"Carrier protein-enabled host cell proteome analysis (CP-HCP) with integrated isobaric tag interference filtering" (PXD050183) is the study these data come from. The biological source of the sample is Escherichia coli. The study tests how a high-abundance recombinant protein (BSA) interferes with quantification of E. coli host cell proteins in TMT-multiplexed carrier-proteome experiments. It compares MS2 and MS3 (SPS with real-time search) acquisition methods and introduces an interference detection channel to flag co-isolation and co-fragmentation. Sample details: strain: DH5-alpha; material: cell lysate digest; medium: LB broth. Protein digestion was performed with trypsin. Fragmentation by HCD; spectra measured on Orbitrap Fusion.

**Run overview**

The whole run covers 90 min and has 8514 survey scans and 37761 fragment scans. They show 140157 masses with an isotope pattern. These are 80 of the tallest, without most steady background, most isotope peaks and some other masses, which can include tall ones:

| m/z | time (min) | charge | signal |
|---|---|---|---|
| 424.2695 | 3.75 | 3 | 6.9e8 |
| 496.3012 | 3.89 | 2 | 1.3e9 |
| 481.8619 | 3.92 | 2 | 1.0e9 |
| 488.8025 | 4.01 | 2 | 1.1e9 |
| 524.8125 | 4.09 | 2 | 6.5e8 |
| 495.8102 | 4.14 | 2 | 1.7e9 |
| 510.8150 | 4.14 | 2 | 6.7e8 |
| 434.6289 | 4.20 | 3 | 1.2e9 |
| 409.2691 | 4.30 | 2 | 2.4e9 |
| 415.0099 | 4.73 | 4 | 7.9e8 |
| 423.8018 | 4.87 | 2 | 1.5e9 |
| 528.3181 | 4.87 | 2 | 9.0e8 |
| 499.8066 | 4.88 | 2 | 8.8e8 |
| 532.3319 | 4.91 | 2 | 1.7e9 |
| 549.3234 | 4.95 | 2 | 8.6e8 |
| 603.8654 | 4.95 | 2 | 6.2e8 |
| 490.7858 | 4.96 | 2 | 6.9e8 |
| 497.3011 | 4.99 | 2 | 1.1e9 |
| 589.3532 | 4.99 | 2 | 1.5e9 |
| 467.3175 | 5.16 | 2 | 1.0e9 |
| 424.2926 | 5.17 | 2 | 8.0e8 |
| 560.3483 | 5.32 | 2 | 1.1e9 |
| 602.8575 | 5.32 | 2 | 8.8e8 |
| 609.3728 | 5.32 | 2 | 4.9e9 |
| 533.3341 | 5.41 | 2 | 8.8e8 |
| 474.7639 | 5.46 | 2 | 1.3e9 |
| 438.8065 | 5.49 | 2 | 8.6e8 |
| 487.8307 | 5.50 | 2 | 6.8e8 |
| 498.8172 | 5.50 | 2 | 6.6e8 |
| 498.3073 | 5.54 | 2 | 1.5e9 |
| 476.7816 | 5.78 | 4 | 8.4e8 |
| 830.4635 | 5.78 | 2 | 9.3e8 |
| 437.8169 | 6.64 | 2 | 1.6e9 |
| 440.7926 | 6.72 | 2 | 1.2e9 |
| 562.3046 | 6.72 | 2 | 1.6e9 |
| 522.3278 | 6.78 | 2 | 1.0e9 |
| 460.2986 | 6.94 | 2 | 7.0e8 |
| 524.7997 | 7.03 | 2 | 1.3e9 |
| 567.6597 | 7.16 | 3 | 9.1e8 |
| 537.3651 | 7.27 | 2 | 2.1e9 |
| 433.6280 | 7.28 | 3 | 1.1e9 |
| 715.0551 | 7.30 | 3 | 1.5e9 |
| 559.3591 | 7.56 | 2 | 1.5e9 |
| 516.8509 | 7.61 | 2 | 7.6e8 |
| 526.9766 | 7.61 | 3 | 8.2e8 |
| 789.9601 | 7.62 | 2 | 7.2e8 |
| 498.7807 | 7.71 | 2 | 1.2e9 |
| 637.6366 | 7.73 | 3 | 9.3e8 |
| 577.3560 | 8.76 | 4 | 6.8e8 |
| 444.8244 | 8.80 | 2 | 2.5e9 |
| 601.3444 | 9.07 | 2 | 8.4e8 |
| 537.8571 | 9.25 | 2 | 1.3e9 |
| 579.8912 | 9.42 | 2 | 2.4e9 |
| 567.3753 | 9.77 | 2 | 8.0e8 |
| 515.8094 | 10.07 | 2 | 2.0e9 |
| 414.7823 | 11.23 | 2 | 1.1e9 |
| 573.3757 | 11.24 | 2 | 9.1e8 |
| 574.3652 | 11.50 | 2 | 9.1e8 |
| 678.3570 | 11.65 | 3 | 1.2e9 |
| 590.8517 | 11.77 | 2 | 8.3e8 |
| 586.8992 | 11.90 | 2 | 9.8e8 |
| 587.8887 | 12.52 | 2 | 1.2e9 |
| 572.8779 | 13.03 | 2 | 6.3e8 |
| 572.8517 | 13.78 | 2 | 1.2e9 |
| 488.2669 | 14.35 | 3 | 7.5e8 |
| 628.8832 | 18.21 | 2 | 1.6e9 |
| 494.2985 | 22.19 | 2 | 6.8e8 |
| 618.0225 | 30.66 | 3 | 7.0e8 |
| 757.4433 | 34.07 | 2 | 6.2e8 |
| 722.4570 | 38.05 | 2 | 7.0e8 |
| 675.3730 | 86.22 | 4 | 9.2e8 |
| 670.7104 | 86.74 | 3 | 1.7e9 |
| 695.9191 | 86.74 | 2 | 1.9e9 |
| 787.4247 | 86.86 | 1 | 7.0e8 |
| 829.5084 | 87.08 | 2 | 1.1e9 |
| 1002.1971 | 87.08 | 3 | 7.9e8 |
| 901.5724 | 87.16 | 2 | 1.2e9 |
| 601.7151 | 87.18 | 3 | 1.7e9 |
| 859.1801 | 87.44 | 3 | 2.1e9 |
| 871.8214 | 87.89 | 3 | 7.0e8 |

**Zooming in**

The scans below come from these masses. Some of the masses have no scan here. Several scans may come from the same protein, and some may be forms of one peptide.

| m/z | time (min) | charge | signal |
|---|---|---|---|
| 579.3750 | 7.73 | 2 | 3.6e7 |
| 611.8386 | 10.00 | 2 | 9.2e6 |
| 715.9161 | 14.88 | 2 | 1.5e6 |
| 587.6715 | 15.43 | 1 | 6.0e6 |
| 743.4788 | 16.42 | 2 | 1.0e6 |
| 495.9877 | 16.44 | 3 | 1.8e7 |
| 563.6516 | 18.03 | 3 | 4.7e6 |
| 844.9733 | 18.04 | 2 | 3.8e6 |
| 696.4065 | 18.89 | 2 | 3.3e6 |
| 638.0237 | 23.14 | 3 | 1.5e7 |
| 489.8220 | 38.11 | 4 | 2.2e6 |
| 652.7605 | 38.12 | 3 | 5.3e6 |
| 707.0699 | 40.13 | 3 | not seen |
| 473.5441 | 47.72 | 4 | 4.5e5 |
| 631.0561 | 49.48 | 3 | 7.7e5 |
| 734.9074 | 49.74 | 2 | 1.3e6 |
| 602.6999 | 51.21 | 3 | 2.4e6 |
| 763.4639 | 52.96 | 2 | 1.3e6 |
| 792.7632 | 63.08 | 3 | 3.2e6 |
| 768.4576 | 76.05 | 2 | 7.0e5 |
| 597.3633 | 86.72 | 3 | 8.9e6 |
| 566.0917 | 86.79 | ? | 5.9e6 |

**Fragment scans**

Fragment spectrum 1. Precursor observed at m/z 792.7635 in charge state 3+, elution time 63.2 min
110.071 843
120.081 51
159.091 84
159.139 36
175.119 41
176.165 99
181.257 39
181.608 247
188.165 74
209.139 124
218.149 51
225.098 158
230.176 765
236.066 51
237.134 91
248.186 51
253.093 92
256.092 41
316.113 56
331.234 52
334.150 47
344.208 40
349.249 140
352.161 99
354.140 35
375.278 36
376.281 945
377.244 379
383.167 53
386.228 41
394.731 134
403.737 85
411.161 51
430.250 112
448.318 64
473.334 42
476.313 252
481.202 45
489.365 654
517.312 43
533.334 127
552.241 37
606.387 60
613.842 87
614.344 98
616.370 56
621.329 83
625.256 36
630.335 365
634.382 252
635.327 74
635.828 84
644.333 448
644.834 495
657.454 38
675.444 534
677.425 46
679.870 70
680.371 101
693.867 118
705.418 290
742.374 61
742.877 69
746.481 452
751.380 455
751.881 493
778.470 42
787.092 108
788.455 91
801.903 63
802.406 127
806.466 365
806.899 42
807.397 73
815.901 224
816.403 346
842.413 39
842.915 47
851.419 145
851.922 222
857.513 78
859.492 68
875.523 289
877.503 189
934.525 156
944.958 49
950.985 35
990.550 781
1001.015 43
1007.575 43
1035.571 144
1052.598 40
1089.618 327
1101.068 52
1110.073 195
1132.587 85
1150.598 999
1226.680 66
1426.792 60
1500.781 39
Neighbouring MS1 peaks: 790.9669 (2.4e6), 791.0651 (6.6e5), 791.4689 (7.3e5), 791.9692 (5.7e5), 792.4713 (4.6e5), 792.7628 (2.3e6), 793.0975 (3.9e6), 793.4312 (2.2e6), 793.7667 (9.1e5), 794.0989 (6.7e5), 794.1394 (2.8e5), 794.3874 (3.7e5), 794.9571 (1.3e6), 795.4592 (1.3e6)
Call: (tmt)-FVGTATAGTDHVDEAWLK(tmt) (prob. 0.99)
Source protein: Erythronate-4-phosphate dehydrogenase (pdxB, P05459)
Identified fragments:
ion	m/z
y1 +K(tmt)	376.281
y2 +L	489.365
y3 +W	675.444
y4 +A	746.481
y5 +E	875.523
y6 +D	990.550
y7 +V	1089.618
y8 +H	1226.680
y8(2+)	613.842
y16(2+)	950.985
b1 +(tmt)-F	377.244
b2 +V	476.313
b3 +G	533.334
b4 +T	634.382
b5 +A	705.418
b6 +T	806.466
b7 +A	877.503
b8 +G	934.525
b9 +T	1035.571
b10 +D	1150.598
b11(2+) +H	644.333
b12(2+) +V	693.867
b13(2+) +D	751.380
b14(2+) +E	815.901
b15(2+) +A	851.419
b17(2+) +WL	1001.015
y5-18	857.513
b4-18	616.370
b6-18	788.455
b7-18	859.492
b10-18	1132.587
b11-18(2+)	635.327
b13-18(2+)	742.374
b14-18(2+)	806.899
b15-18(2+)	842.413
a1	349.249
a2	448.318
a4	606.387
a5	677.425
a6	778.470
a9	1007.575
parent-17(3+)	787.092
internal HV-28	209.139
internal DH-28	225.098
internal HV	237.134
internal DH	253.093
internal DEA	316.113
internal DHV	352.161
internal TDH	354.140
internal GTDH	411.161
H immonium	110.071
F immonium	120.081
W immonium	159.091
y8(2+) 13C	614.344
b11-18(2+) 13C	635.828
b11(2+) 13C	644.834
b13-18(2+) 13C	742.877
b13(2+) 13C	751.881
b14-18(2+) 13C	807.397
b14(2+) 13C	816.403
b15-18(2+) 13C	842.915
b15(2+) 13C	851.922

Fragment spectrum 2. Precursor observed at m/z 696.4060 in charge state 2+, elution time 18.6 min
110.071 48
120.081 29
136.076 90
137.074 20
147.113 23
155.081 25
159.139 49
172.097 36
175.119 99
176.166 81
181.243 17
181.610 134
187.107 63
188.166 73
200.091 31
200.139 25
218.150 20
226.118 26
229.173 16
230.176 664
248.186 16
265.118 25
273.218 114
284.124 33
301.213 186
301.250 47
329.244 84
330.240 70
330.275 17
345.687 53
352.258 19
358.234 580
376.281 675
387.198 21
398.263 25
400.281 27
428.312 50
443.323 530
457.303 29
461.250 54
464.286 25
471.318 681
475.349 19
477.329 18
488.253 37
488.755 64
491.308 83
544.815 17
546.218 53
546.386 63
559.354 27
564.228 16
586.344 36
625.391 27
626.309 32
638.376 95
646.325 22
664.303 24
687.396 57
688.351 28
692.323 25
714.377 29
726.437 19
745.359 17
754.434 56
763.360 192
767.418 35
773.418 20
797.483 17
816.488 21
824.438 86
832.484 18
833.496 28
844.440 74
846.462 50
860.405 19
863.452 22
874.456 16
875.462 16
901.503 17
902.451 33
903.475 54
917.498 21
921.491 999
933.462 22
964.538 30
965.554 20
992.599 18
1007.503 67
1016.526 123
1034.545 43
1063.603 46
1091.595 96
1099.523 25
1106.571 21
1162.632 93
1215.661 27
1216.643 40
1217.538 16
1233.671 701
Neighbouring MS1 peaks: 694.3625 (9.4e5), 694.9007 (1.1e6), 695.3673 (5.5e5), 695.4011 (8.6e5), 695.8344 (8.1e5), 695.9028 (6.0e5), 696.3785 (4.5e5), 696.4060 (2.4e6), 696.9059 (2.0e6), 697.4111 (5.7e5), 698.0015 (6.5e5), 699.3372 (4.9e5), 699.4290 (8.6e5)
Call: (tmt)-AGIPGEFDK(tmt) (prob. 0.99)
Source protein: Erythronate-4-phosphate dehydrogenase (pdxB, P05459)
Identified fragments:
ion	m/z
y1 +K(tmt)	376.281
y2 +D	491.308
y3 +F	638.376
y4 +E	767.418
y5 +G	824.438
y6 +P	921.491
y6(2+)	461.250
y8 +GI	1091.595
b1 +(tmt)-A	301.213
b2 +G	358.234
b3 +I	471.318
b5 +PG	625.391
b6 +E	754.434
b7 +F	901.503
b8 +D	1016.526
y6-18	903.475
a1	273.218
a2	330.240
a3	443.323
a6	726.437
parent-18(2+)	687.396
internal PG	155.081
internal PGE	284.124
F immonium	120.081

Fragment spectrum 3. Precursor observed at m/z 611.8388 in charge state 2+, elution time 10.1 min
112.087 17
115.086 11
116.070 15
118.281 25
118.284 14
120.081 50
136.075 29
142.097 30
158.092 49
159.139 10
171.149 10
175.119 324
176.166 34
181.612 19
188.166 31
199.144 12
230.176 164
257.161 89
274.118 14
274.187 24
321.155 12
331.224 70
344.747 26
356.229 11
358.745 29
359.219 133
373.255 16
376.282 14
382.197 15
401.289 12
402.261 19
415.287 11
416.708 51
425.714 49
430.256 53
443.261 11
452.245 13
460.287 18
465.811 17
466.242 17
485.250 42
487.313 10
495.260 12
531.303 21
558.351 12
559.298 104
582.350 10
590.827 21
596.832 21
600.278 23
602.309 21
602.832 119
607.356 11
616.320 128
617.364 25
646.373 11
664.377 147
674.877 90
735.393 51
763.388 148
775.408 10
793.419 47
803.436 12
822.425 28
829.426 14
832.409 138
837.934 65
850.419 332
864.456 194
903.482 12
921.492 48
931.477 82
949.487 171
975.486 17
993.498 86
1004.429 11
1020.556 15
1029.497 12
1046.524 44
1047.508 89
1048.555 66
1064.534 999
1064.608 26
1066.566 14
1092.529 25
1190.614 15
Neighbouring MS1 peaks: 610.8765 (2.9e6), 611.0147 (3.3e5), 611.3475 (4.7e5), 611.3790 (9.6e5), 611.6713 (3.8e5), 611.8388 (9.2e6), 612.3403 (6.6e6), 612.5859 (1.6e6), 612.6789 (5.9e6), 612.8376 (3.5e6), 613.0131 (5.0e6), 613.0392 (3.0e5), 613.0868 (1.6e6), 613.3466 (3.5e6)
Call: (tmt)-EAEGFSVVR (prob. 0.99)
Source protein: Methionine aminopeptidase (map, P0AE20)
Identified fragments:
ion	m/z
y1 +R	175.119
y2 +V	274.187
y3 +V	373.255
y4 +S	460.287
y5 +F	607.356
y6 +G	664.377
y7 +E	793.419
y8 +A	864.456
b1 +(tmt)-E	359.219
b2 +A	430.256
b3 +E	559.298
b4 +G	616.320
b5 +F	763.388
b6 +S	850.419
b7 +V	949.487
b8 +V	1048.555
y1-17	158.092
y2-17	257.161
y3-17	356.229
y4-17	443.261
y6-18	646.373
y7-18	775.408
b6-18	832.409
b7-18	931.477
a1	331.224
a2	402.261
a3	531.303
a5	735.393
a6	822.425
a7	921.492
a8	1020.556
parent-18(2+)	602.832
internal VV-28	171.149
internal VV	199.144
R-17 immonium	112.087
F immonium	120.081

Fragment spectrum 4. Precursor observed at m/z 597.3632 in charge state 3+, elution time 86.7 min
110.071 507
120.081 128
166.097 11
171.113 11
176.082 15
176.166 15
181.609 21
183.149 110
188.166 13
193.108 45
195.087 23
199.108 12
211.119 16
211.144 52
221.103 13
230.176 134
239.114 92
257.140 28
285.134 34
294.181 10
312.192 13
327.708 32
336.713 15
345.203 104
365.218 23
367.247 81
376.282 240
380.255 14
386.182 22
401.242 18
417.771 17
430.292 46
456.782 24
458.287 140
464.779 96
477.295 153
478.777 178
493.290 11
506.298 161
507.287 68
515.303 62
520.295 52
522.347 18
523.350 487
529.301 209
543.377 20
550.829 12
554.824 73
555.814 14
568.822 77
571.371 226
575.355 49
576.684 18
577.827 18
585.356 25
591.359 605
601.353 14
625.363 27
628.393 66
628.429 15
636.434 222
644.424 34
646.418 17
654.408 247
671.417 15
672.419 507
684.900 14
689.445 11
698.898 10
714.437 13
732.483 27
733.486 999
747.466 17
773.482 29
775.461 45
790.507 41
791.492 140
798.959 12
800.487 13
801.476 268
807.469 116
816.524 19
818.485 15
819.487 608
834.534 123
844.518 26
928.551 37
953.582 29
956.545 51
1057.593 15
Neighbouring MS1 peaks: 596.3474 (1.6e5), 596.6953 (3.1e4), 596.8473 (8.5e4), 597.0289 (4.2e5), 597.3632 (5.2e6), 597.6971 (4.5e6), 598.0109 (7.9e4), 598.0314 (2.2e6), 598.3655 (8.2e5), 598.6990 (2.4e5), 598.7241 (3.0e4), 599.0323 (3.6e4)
Call: (tmt)-DILTFHTPLFK(tmt) (prob. 0.99)
Source protein: Erythronate-4-phosphate dehydrogenase (pdxB, P05459)
Identified fragments:
ion	m/z
y1 +K(tmt)	376.282
y2 +F	523.350
y3 +L	636.434
y4 +P	733.486
y4(2+)	367.247
y5 +T	834.534
y5(2+)	417.771
b1 +(tmt)-D	345.203
b2 +I	458.287
b3 +L	571.371
b4 +T	672.419
b5 +F	819.487
b6 +H	956.545
b6(2+)	478.777
b7 +T	1057.593
b7(2+)	529.301
b8(2+) +P	577.827
y5-18	816.524
y6-18	953.582
y6-18(2+)	477.295
y7-18(2+)	550.829
y8-18(2+)	601.353
y10-18(2+)	714.437
b4-18	654.408
b5-18	801.476
b7-18(2+)	520.295
b8-18(2+)	568.822
b9-18(2+)	625.363
b10-18(2+)	698.898
a2	430.292
a3	543.377
a4	644.424
a5	791.492
a6	928.551
parent-18(3+)	591.359
internal TP-28	171.113
internal PL-28	183.149
internal TP	199.108
internal HT-28	211.119
internal PL	211.144
internal HT-18	221.103
internal HT	239.114
internal FH-28	257.140
internal FH	285.134
internal TPL-18	294.181
internal TPL	312.192
internal TFH	386.182
H immonium	110.071
F immonium	120.081

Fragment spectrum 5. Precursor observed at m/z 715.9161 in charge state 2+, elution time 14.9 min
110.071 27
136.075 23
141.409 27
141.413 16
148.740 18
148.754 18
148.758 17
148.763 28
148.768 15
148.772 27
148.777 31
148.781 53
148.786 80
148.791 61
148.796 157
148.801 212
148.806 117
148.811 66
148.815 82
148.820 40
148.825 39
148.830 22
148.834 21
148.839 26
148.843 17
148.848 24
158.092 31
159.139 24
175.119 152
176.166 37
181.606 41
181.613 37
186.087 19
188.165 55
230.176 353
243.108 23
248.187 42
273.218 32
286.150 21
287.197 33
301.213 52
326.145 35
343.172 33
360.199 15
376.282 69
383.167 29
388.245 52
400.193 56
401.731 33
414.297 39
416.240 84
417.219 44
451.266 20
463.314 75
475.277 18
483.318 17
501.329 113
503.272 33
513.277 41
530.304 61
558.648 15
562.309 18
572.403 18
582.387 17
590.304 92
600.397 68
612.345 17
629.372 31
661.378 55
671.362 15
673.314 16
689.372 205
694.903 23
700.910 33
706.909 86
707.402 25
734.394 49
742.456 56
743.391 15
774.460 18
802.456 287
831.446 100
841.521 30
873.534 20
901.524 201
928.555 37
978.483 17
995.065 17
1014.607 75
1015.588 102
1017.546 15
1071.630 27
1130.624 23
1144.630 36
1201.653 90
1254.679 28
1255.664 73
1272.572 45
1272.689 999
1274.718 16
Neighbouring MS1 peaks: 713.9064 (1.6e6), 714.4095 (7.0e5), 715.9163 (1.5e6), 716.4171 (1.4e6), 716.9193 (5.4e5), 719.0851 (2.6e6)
Call: (tmt)-GESSVLVLGGQR (prob. 0.99)
Source protein: Epimerase family protein YfcH (yfcH, P77775)
Identified fragments:
ion	m/z
y1 +R	175.119
y3 +GQ	360.199
y4 +G	417.219
y5 +L	530.304
y6 +V	629.372
y7 +L	742.456
y8 +V	841.521
y9 +S	928.555
y10 +S	1015.588
y11 +E	1144.630
b2 +(tmt)-GE	416.240
b3 +S	503.272
b4 +S	590.304
b5 +V	689.372
b6 +L	802.456
b7 +V	901.524
b8 +L	1014.607
b9 +G	1071.630
y1-17	158.092
y2-17	286.150
y3-17	343.172
y4-17	400.193
y5-17	513.277
y6-17	612.345
b5-18	671.362
a2	388.245
a3	475.277
a6	774.460
parent-18(2+)	706.909
parent-17(2+)	707.402
internal GGQ	243.108

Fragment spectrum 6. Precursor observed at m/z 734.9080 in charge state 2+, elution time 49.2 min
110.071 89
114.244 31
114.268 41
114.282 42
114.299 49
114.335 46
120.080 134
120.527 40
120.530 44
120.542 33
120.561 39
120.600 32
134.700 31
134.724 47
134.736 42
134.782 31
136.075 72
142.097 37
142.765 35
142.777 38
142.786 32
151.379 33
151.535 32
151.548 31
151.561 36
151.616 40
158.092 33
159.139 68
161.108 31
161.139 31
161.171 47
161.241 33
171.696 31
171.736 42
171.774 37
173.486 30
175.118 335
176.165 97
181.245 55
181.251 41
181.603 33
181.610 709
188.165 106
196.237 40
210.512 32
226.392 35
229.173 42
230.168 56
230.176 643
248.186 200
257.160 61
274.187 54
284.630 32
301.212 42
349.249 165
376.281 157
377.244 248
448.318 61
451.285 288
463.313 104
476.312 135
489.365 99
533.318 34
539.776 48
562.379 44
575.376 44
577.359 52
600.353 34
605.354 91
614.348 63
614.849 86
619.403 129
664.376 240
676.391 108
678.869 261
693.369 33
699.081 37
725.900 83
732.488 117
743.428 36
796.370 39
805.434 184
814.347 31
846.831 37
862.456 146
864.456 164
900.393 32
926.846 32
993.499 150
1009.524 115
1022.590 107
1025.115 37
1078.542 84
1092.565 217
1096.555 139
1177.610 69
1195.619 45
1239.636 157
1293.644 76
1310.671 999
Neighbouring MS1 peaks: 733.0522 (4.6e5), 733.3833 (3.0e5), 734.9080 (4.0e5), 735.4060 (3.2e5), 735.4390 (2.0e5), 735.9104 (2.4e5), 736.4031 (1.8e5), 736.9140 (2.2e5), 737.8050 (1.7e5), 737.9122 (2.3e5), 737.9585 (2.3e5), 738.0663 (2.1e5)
Against scan 3, the neutral mass is about 246.14 Da heavier. The peaks in common include that scan's y1, y2, y6 and y8. Shifted by that mass: that scan's b1 to 605.354 (b3 here), b2 to 676.391 (b4 here), b3 to 805.434 (b5 here), b4 to 862.456 (b6 here), b5 to 1009.524 (b7 here).
Call: (tmt)-FVEAEGFSVVR (prob. 0.99)
Source protein: Methionine aminopeptidase (map, P0AE20)
Identified fragments:
ion	m/z
y1 +R	175.118
y2 +V	274.187
y6	664.376
y8 +AE	864.456
y9 +E	993.499
y10 +V	1092.565
b1 +(tmt)-F	377.244
b2 +V	476.312
b3 +E	605.354
b4 +A	676.391
b5 +E	805.434
b6 +G	862.456
b7 +F	1009.524
b8 +S	1096.555
b9 +V	1195.619
y1-17	158.092
y2-17	257.160
b8-18	1078.542
b9-18	1177.610
a1	349.249
a2	448.318
a3	577.359
parent-18(2+)	725.900
F immonium	120.080

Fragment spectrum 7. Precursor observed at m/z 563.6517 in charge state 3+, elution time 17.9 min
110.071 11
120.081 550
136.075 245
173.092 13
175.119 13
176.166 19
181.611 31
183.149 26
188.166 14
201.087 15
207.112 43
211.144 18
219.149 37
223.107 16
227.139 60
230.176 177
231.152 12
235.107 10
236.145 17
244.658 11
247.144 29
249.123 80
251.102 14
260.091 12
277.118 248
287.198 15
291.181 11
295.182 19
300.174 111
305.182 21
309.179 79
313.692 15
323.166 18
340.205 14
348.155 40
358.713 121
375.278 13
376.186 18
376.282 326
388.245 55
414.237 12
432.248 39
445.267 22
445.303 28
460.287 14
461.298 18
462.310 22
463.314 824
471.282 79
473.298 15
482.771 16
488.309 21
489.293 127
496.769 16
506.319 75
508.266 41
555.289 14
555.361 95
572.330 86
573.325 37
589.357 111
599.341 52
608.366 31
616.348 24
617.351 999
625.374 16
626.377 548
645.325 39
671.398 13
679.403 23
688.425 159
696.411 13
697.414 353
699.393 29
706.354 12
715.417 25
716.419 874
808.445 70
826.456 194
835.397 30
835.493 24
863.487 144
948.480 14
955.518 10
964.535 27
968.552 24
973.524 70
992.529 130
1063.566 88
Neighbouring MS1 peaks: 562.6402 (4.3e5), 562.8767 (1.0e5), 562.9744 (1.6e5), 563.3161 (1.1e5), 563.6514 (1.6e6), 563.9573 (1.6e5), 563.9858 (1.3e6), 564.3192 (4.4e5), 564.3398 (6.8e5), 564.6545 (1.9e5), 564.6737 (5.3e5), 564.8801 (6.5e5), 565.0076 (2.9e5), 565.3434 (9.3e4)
Call: (tmt)-GTTQVFEAYSK(tmt) (prob. 0.99)
Source protein: Erythronate-4-phosphate dehydrogenase (pdxB, P05459)
Identified fragments:
ion	m/z
y1 +K(tmt)	376.282
y2 +S	463.314
y3 +Y	626.377
y3(2+)	313.692
y4 +A	697.414
y5 +E	826.456
y6 +F	973.524
b1 +(tmt)-G	287.198
b2 +T	388.245
b3 +T	489.293
b4 +Q	617.351
b5 +V	716.419
b6 +F	863.487
b7 +E	992.529
b8 +A	1063.566
y2-18	445.303
y3-18	608.366
y3-17(2+)	305.182
y4-18	679.403
y4-18(2+)	340.205
y5-18	808.445
y6-18	955.518
b3-18	471.282
b4-18	599.341
b5-17	699.393
a3	461.298
a4	589.357
a5	688.425
a6	835.493
a7	964.535
internal EA-28	173.092
internal EA	201.087
internal VF-28	219.149
internal YS-28	223.107
internal VF	247.144
internal FE-28	249.123
internal YS	251.102
internal FE	277.118
F immonium	120.081
Y immonium	136.075

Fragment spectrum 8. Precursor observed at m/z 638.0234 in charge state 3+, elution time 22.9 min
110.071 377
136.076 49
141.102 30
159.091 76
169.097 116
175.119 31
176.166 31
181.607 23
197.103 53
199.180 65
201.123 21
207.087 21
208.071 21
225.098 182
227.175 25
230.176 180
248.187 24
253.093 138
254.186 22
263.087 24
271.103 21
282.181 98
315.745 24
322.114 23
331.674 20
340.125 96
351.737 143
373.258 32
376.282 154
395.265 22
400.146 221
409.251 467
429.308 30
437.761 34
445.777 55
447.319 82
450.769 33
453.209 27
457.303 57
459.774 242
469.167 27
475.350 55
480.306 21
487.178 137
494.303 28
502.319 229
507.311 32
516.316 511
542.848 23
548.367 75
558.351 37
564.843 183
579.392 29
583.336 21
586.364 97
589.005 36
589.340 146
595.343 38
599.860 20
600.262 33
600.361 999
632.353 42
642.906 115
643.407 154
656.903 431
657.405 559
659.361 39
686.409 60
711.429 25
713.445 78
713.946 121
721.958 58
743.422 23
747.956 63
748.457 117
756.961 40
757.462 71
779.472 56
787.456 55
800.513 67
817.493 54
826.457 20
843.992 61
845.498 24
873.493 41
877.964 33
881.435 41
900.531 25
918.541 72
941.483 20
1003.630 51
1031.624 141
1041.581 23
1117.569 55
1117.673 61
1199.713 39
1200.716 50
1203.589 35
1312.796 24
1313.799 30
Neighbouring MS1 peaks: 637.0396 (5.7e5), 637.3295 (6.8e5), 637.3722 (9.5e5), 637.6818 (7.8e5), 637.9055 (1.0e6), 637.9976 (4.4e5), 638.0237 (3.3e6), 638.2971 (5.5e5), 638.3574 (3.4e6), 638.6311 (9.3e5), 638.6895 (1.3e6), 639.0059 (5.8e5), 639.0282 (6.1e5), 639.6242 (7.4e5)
Call: (tmt)-K(tmt)DDTIPAIISHDE (prob. 0.99)
Source protein: Methionine aminopeptidase (map, P0AE20)
Identified fragments:
ion	m/z
y2 +DE	263.087
y3 +H	400.146
y4 +S	487.178
y5 +I	600.262
y8 +PAI	881.435
b2(2+) +(tmt)-K(tmt)D	351.737
b3 +D	817.493
b3(2+)	409.251
b4 +T	918.541
b4(2+)	459.774
b5 +I	1031.624
b5(2+)	516.316
b6(2+) +P	564.843
b7 +A	1199.713
b7(2+)	600.361
b8 +I	1312.796
b8(2+)	656.903
b9(2+) +I	713.445
b10(2+) +S	756.961
y4-18	469.167
b4-18	900.531
b4-18(2+)	450.769
b5-18(2+)	507.311
b10-18(2+)	747.956
b10-17(2+)	748.457
a5	1003.630
parent-17(3+)	632.353
internal PA-28	141.102
internal PA	169.097
internal SH-28	197.103
internal II-28	199.180
internal IS	201.123
internal SH-18	207.087
internal SH	225.098
internal II	227.175
internal HD	253.093
internal IPA	282.181
H immonium	110.071
b8(2+) 13C	657.405
b9(2+) 13C	713.946
b10(2+) 13C	757.462
b7 13C	1200.716
b8 13C	1313.799

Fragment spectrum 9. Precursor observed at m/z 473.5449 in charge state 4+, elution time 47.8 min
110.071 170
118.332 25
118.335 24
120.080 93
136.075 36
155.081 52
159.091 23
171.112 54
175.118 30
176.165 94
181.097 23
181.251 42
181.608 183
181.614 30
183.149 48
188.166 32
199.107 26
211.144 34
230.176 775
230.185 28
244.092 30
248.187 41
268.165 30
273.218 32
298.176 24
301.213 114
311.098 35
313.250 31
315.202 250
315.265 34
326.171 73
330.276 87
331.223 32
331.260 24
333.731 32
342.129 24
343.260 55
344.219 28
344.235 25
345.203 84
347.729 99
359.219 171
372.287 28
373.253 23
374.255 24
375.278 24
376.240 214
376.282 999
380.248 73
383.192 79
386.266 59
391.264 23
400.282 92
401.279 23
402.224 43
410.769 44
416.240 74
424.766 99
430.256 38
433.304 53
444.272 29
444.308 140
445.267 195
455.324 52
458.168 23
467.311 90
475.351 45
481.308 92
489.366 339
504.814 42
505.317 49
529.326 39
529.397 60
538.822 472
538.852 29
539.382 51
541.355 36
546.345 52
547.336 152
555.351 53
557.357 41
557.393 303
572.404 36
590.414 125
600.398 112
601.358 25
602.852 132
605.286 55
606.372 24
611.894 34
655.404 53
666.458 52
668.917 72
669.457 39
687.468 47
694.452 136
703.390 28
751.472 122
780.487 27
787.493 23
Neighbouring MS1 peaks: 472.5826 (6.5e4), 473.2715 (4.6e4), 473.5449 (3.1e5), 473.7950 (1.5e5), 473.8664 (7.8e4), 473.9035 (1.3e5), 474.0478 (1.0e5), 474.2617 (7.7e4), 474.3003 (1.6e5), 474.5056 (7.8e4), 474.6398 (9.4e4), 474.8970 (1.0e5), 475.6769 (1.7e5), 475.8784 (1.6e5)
Call: (tmt)-ITLHGPLDQPTLK(tmt) (prob. 0.99)
Source protein: Erythronate-4-phosphate dehydrogenase (pdxB, P05459)
Identified fragments:
ion	m/z
y1 +K(tmt)	376.282
y2 +L	489.366
y3 +T	590.414
y4 +P	687.468
y4(2+)	344.235
b1 +(tmt)-I	343.260
b2 +T	444.308
b3 +L	557.393
b4 +H	694.452
b4(2+)	347.729
b5 +G	751.472
b5(2+)	376.240
b6(2+) +P	424.766
b7(2+) +L	481.308
b8(2+) +D	538.822
b9(2+) +Q	602.852
y3-18	572.404
y4-18	669.457
b3-18	539.382
a1	315.265
a3	529.397
a4	666.458
internal GP	155.081
H immonium	110.071

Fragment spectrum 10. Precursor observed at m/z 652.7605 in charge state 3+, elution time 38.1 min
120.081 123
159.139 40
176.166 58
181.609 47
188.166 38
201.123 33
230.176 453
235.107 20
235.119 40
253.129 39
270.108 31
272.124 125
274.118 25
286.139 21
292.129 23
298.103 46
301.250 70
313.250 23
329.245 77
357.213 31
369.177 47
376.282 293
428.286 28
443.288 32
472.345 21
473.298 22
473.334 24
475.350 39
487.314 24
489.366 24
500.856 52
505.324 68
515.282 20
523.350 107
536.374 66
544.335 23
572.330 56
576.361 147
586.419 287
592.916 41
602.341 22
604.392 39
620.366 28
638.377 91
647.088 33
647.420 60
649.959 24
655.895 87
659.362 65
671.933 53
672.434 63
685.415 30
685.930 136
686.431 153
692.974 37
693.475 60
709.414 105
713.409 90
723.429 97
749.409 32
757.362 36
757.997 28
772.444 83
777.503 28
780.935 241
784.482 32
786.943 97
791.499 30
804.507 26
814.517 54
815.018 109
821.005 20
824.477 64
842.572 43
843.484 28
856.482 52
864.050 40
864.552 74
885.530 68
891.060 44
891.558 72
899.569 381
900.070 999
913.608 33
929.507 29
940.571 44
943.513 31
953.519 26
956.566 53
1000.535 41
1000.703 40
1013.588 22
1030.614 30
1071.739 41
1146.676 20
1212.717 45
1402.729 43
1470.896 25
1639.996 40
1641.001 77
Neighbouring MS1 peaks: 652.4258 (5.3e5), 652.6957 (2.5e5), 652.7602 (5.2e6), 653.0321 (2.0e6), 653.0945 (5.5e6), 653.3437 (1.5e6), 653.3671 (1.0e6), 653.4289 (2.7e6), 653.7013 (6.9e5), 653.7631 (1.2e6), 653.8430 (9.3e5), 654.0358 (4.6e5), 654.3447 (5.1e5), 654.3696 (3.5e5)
Call: (tmt)-VNESLLAGK(tmt)PIK(tmt) (prob. 0.99)
Source protein: Erythronate-4-phosphate dehydrogenase (pdxB, P05459)
Identified fragments:
ion	m/z
y1 +K(tmt)	376.282
y2 +I	489.366
y3 +P	586.419
y4(2+) +K(tmt)	472.345
y5 +G	1000.703
y5(2+)	500.856
y6 +A	1071.739
y6(2+)	536.374
y7(2+) +L	592.916
y9(2+) +SL	692.974
y11(2+) +NE	814.517
b1 +(tmt)-V	329.245
b2 +N	443.288
b3 +E	572.330
b4 +S	659.362
b5 +L	772.444
b6 +L	885.530
b7 +A	956.566
b8 +G	1013.588
b9(2+) +K(tmt)	685.930
a1	301.250
a3	544.335
parent-17(3+)	647.088
parent-17(3+) 13C	647.420
b9(2+) 13C	686.431
y9(2+) 13C	693.475

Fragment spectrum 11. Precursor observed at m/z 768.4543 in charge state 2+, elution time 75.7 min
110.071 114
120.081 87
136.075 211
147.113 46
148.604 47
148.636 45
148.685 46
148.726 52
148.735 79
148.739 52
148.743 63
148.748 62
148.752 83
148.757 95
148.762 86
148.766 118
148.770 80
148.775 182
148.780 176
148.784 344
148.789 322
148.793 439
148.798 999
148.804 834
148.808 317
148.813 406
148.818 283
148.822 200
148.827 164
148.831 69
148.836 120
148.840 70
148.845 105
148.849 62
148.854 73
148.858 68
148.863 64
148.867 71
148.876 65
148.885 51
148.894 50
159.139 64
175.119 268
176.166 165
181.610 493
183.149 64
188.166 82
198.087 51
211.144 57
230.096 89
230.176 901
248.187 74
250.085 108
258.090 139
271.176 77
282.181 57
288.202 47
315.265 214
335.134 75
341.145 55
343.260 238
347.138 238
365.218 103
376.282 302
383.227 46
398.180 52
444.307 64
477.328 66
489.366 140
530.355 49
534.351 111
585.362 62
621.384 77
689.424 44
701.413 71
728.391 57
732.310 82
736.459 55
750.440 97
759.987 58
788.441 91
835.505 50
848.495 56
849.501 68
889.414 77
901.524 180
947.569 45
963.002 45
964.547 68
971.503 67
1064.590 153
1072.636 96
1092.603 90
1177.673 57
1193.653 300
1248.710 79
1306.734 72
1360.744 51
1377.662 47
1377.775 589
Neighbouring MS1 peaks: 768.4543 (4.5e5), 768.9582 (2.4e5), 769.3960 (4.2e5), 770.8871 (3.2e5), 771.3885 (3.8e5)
Call: (tmt)-ITQESLYLALR (prob. 0.99)
Source protein: Methionine aminopeptidase (map, P0AE20)
Identified fragments:
ion	m/z
y1 +R	175.119
y2 +L	288.202
y7	835.505
y8 +E	964.547
y9 +Q	1092.603
y10 +T	1193.653
b1 +(tmt)-I	343.260
b2 +T	444.307
b4 +QE	701.413
b5 +S	788.441
b6 +L	901.524
b7 +Y	1064.590
b8 +L	1177.673
b9 +A	1248.710
y2-17	271.176
a1	315.265
Y immonium	136.075

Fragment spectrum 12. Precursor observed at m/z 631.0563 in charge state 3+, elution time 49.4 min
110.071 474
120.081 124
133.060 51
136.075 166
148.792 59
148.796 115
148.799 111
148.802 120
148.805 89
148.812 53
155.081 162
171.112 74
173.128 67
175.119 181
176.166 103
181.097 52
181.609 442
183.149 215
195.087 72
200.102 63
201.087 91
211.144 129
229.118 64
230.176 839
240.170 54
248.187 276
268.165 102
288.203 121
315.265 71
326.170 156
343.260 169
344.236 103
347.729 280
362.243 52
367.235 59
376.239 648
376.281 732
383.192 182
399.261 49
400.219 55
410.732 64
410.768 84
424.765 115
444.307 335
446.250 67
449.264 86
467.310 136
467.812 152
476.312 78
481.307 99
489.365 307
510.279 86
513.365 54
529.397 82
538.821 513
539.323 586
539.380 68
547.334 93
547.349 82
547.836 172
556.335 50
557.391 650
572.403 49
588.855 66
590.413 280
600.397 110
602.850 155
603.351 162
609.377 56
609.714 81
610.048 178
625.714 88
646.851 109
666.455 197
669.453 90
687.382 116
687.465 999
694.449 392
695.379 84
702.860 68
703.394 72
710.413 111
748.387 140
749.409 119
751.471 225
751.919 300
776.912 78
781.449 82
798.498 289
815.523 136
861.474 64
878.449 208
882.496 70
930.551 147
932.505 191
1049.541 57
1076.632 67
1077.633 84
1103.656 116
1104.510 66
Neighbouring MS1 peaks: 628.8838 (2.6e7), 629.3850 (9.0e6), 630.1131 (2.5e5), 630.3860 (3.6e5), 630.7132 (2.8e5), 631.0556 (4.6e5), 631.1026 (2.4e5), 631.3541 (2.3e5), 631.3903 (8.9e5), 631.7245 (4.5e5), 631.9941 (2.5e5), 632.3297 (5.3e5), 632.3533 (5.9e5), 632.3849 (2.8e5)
The same neutral mass as scan 9, in a different charge state, but 2 min later. The peaks in common include that scan's b7(2+), b8(2+), b9(2+), y1, y2, y3, y4 and y4(2+).
Call: (tmt)-ITLHGPLDQPTLK(tmt) (prob. 0.99)
Source protein: Erythronate-4-phosphate dehydrogenase (pdxB, P05459)
Identified fragments:
ion	m/z
y1 +K(tmt)	376.281
y2 +L	489.365
y3 +T	590.413
y4 +P	687.465
y4(2+)	344.236
y5 +Q	815.523
y6 +D	930.551
b1 +(tmt)-I	343.260
b2 +T	444.307
b3 +L	557.391
b4 +H	694.449
b4(2+)	347.729
b5 +G	751.471
b5(2+)	376.239
b6(2+) +P	424.765
b7(2+) +L	481.307
b8 +D	1076.632
b8(2+)	538.821
b9(2+) +Q	602.850
y3-18	572.403
y4-18	669.453
y5-17	798.498
y5-18(2+)	399.261
b3-18	539.380
b5-18(2+)	367.235
a1	315.265
a3	529.397
a4	666.455
internal GP	155.081
internal PL-28	183.149
internal HG	195.087
internal PL	211.144
internal LD	229.118
internal GPL	268.165
internal PLD	326.170
internal GPLD	383.192
H immonium	110.071
b8(2+) 13C	539.323
b9(2+) 13C	603.351
b8 13C	1077.633

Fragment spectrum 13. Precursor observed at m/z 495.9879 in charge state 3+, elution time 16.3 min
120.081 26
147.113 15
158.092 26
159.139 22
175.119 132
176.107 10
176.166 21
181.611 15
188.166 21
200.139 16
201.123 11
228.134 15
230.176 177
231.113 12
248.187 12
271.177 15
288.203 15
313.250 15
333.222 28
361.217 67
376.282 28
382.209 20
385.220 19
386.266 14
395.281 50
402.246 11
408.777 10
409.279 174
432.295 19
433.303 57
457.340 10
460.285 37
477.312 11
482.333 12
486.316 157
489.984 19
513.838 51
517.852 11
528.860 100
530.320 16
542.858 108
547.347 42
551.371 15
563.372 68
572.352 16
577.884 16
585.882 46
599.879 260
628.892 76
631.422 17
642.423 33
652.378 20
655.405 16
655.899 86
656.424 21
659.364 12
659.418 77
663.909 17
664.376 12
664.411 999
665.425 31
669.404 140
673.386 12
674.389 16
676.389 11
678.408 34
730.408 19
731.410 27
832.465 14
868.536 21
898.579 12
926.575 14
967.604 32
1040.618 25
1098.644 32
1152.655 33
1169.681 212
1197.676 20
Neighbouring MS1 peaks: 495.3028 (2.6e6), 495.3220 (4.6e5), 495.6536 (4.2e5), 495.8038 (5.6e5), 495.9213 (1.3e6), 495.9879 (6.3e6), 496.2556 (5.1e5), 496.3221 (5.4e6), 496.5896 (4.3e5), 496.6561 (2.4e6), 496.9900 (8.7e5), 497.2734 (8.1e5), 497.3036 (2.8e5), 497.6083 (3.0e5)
Call: (tmt)-MVK(tmt)PGINLR (prob. 0.99)
Source protein: Methionine aminopeptidase (map, P0AE20)
Identified fragments:
ion	m/z
y1 +R	175.119
y2 +L	288.203
y3 +N	402.246
y5 +GI	572.352
y6 +P	669.404
y7(2+) +K(tmt)	513.838
y8(2+) +V	563.372
b1 +(tmt)-M	361.217
b2 +V	460.285
b3(2+) +K(tmt)	409.279
b5(2+) +PG	486.316
b6(2+) +I	542.858
b7(2+) +N	599.879
b8(2+) +L	656.424
y1-17	158.092
y2-17	271.177
y3-17	385.220
y6-17	652.378
b5-18(2+)	477.312
a1	333.222
a2	432.295
parent-18(3+)	489.984

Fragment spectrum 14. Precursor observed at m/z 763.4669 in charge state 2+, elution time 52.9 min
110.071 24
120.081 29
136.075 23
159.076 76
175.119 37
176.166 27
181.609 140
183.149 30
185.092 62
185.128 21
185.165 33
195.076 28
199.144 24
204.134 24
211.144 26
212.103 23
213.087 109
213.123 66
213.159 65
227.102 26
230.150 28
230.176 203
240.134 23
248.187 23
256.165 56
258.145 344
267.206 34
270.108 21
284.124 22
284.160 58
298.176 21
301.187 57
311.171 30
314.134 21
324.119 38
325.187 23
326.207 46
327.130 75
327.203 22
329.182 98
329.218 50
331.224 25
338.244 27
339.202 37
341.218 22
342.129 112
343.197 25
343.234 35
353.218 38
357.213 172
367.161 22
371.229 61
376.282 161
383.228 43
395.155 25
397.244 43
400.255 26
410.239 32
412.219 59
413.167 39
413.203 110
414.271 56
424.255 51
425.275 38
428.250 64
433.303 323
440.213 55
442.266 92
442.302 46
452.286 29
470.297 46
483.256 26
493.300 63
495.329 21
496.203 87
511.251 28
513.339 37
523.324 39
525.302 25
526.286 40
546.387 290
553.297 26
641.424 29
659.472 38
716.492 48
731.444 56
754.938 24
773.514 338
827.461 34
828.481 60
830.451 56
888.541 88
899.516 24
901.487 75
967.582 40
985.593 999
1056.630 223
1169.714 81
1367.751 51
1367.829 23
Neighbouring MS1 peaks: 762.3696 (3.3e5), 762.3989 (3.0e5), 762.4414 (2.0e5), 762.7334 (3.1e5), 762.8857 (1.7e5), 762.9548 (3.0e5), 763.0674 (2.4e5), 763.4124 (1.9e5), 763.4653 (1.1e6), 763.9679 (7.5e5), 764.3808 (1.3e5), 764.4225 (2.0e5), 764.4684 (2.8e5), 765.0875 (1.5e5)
Call: TGVVLAPDGGILGK(tmt) (prob. 0.99)
Source protein: Epimerase family protein YfcH (yfcH, P77775)
Identified fragments:
ion	m/z
y1 +K(tmt)	376.282
y2 +G	433.303
y3 +L	546.387
y4 +I	659.472
y5 +G	716.492
y6 +G	773.514
y7 +D	888.541
y8 +P	985.593
y8(2+)	493.300
y9 +A	1056.630
y10 +L	1169.714
y12 +VV	1367.829
b2 +TG	159.076
b3 +V	258.145
b4 +V	357.213
b5 +L	470.297
y8-18	967.582
b3-18	240.134
b4-18	339.202
b5-18	452.286
b6-18	523.324
a3	230.150
a4	329.218
a5	442.302
parent-17(2+)	754.938
internal PD-28	185.092
internal LA	185.128
internal VL-28	185.165
internal VV	199.144
internal PD	213.087
internal VL	213.159
internal GVV	256.165
internal PDG	270.108
internal APD	284.124
internal PDGG	327.130
internal GGIL	341.218
internal PDGGI	440.213
internal PDGGIL	553.297

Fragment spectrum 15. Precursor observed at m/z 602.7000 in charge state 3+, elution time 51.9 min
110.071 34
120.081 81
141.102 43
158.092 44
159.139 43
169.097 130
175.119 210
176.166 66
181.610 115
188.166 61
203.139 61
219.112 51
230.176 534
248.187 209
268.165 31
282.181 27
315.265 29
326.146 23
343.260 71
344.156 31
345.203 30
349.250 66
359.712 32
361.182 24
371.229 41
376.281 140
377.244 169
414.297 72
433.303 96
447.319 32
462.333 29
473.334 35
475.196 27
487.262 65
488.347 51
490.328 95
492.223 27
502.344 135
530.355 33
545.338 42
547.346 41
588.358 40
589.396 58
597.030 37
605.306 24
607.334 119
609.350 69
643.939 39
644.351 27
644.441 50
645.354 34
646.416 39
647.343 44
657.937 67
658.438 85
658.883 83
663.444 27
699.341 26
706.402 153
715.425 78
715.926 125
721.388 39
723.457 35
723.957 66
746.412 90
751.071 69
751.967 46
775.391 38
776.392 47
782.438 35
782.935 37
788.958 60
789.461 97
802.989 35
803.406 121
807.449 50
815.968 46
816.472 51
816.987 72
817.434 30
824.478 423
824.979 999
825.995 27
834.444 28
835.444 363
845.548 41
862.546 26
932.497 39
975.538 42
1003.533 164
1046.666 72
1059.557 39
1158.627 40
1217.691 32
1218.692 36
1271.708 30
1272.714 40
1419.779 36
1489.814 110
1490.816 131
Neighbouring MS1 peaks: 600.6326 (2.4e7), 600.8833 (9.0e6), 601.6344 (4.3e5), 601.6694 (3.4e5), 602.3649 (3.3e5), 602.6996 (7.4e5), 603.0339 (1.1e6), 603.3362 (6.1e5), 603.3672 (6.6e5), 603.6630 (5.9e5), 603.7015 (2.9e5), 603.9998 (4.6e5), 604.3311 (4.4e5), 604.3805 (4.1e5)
Call: (tmt)-FIVGK(tmt)PTIMGER (prob. 0.99)
Source protein: Methionine aminopeptidase (map, P0AE20)
Identified fragments:
ion	m/z
y1 +R	175.119
y3 +GE	361.182
y4 +M	492.223
y5 +I	605.306
y7 +PT	803.406
y9 +GK(tmt)	1217.691
y9(2+)	609.350
y10(2+) +V	658.883
y11(2+) +I	715.425
b1 +(tmt)-F	377.244
b2 +I	490.328
b3 +V	589.396
b4 +G	646.416
b5(2+) +K(tmt)	502.344
b8(2+) +PTI	657.937
b9(2+) +M	723.457
b10(2+) +G	751.967
b11(2+) +E	816.472
y1-17	158.092
y3-17	344.156
y4-17	475.196
a1	349.250
a2	462.333
parent-17(3+)	597.030
F immonium	120.081
b8(2+) 13C	658.438
y11(2+) 13C	715.926
y9 13C	1218.692

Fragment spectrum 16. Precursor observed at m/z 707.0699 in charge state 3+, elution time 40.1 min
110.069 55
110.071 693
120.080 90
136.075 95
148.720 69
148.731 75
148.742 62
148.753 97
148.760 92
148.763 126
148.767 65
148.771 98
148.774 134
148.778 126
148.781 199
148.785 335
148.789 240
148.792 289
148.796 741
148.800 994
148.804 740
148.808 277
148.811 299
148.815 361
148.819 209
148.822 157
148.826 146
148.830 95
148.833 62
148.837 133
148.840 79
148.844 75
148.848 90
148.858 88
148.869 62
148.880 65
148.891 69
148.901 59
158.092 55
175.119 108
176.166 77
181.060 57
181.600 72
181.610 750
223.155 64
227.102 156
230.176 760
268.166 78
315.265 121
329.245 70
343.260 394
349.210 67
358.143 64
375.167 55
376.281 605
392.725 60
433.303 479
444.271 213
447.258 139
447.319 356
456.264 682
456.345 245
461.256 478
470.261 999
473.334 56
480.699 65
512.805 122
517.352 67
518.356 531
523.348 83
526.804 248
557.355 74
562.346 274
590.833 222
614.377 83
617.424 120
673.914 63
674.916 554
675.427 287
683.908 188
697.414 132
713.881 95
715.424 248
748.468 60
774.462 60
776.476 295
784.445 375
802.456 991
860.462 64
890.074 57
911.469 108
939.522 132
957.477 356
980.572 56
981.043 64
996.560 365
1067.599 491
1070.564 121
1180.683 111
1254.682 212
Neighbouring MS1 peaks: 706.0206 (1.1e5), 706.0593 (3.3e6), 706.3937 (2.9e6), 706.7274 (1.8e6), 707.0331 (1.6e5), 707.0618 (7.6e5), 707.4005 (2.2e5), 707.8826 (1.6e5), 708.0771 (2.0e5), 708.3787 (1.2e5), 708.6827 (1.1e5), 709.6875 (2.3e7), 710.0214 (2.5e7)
Call: (tmt)-VDIGTSHIAGYTLEGK(tmt) (prob. 0.99)
Source protein: Erythronate-4-phosphate dehydrogenase (pdxB, P05459)
Identified fragments:
ion	m/z
y1 +K(tmt)	376.281
y2 +G	433.303
y3 +E	562.346
y4 +L	675.427
y5 +T	776.476
y7 +GY	996.560
y8 +A	1067.599
y9 +I	1180.683
b1 +(tmt)-V	329.245
b2 +D	444.271
b3 +I	557.355
b4 +G	614.377
b5 +T	715.424
b6 +S	802.456
b7 +H	939.522
b7(2+)	470.261
b8(2+) +I	526.804
b10(2+) +AG	590.833
b5-18	697.414
b6-18	784.445
b7-18(2+)	461.256
b12-18(2+)	713.881
a6	774.462
H immonium	110.071
Y immonium	136.075

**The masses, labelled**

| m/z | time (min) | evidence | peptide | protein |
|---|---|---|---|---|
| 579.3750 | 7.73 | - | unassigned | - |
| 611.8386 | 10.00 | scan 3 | (tmt)-EAEGFSVVR | map |
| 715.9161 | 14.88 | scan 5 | (tmt)-GESSVLVLGGQR | yfcH |
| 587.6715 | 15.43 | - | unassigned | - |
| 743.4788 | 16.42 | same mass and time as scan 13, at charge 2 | (tmt)-MVK(tmt)PGINLR | map |
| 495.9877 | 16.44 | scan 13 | (tmt)-MVK(tmt)PGINLR | map |
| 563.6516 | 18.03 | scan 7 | (tmt)-GTTQVFEAYSK(tmt) | pdxB |
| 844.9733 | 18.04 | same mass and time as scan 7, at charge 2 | (tmt)-GTTQVFEAYSK(tmt) | pdxB |
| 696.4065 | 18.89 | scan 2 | (tmt)-AGIPGEFDK(tmt) | pdxB |
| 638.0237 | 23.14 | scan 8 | (tmt)-K(tmt)DDTIPAIISHDE | map |
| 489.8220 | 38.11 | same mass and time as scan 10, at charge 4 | (tmt)-VNESLLAGK(tmt)PIK(tmt) | pdxB |
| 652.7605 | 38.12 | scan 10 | (tmt)-VNESLLAGK(tmt)PIK(tmt) | pdxB |
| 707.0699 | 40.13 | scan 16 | (tmt)-VDIGTSHIAGYTLEGK(tmt) | pdxB |
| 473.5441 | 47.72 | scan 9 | (tmt)-ITLHGPLDQPTLK(tmt) | pdxB |
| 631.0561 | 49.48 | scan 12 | (tmt)-ITLHGPLDQPTLK(tmt) | pdxB |
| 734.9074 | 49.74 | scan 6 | (tmt)-FVEAEGFSVVR | map |
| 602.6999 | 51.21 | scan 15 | (tmt)-FIVGK(tmt)PTIMGER | map |
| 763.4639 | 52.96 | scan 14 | TGVVLAPDGGILGK(tmt) | yfcH |
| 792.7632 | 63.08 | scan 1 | (tmt)-FVGTATAGTDHVDEAWLK(tmt) | pdxB |
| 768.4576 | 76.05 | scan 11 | (tmt)-ITQESLYLALR | map |
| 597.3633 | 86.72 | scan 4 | (tmt)-DILTFHTPLFK(tmt) | pdxB |
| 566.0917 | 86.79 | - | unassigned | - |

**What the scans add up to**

- Scans 1, 2, 4, 7, 9, 10, 12 and 16: 7 peptides of Erythronate-4-phosphate dehydrogenase (pdxB, P05459). These scans cover residues 49-78, 169-179, 248-263, 266-276, 298-310 and 330-338 of its 378 residues.
- Scans 3, 6, 8, 11, 13 and 15: 6 peptides of Methionine aminopeptidase (map, P0AE20). These scans cover residues 113-124, 128-147, 156-166 and 252-264 of its 264 residues.
- Scans 5 and 14: 2 peptides of Epimerase family protein YfcH (yfcH, P77775). These scans cover residues 163-176 and 259-270 of its 297 residues.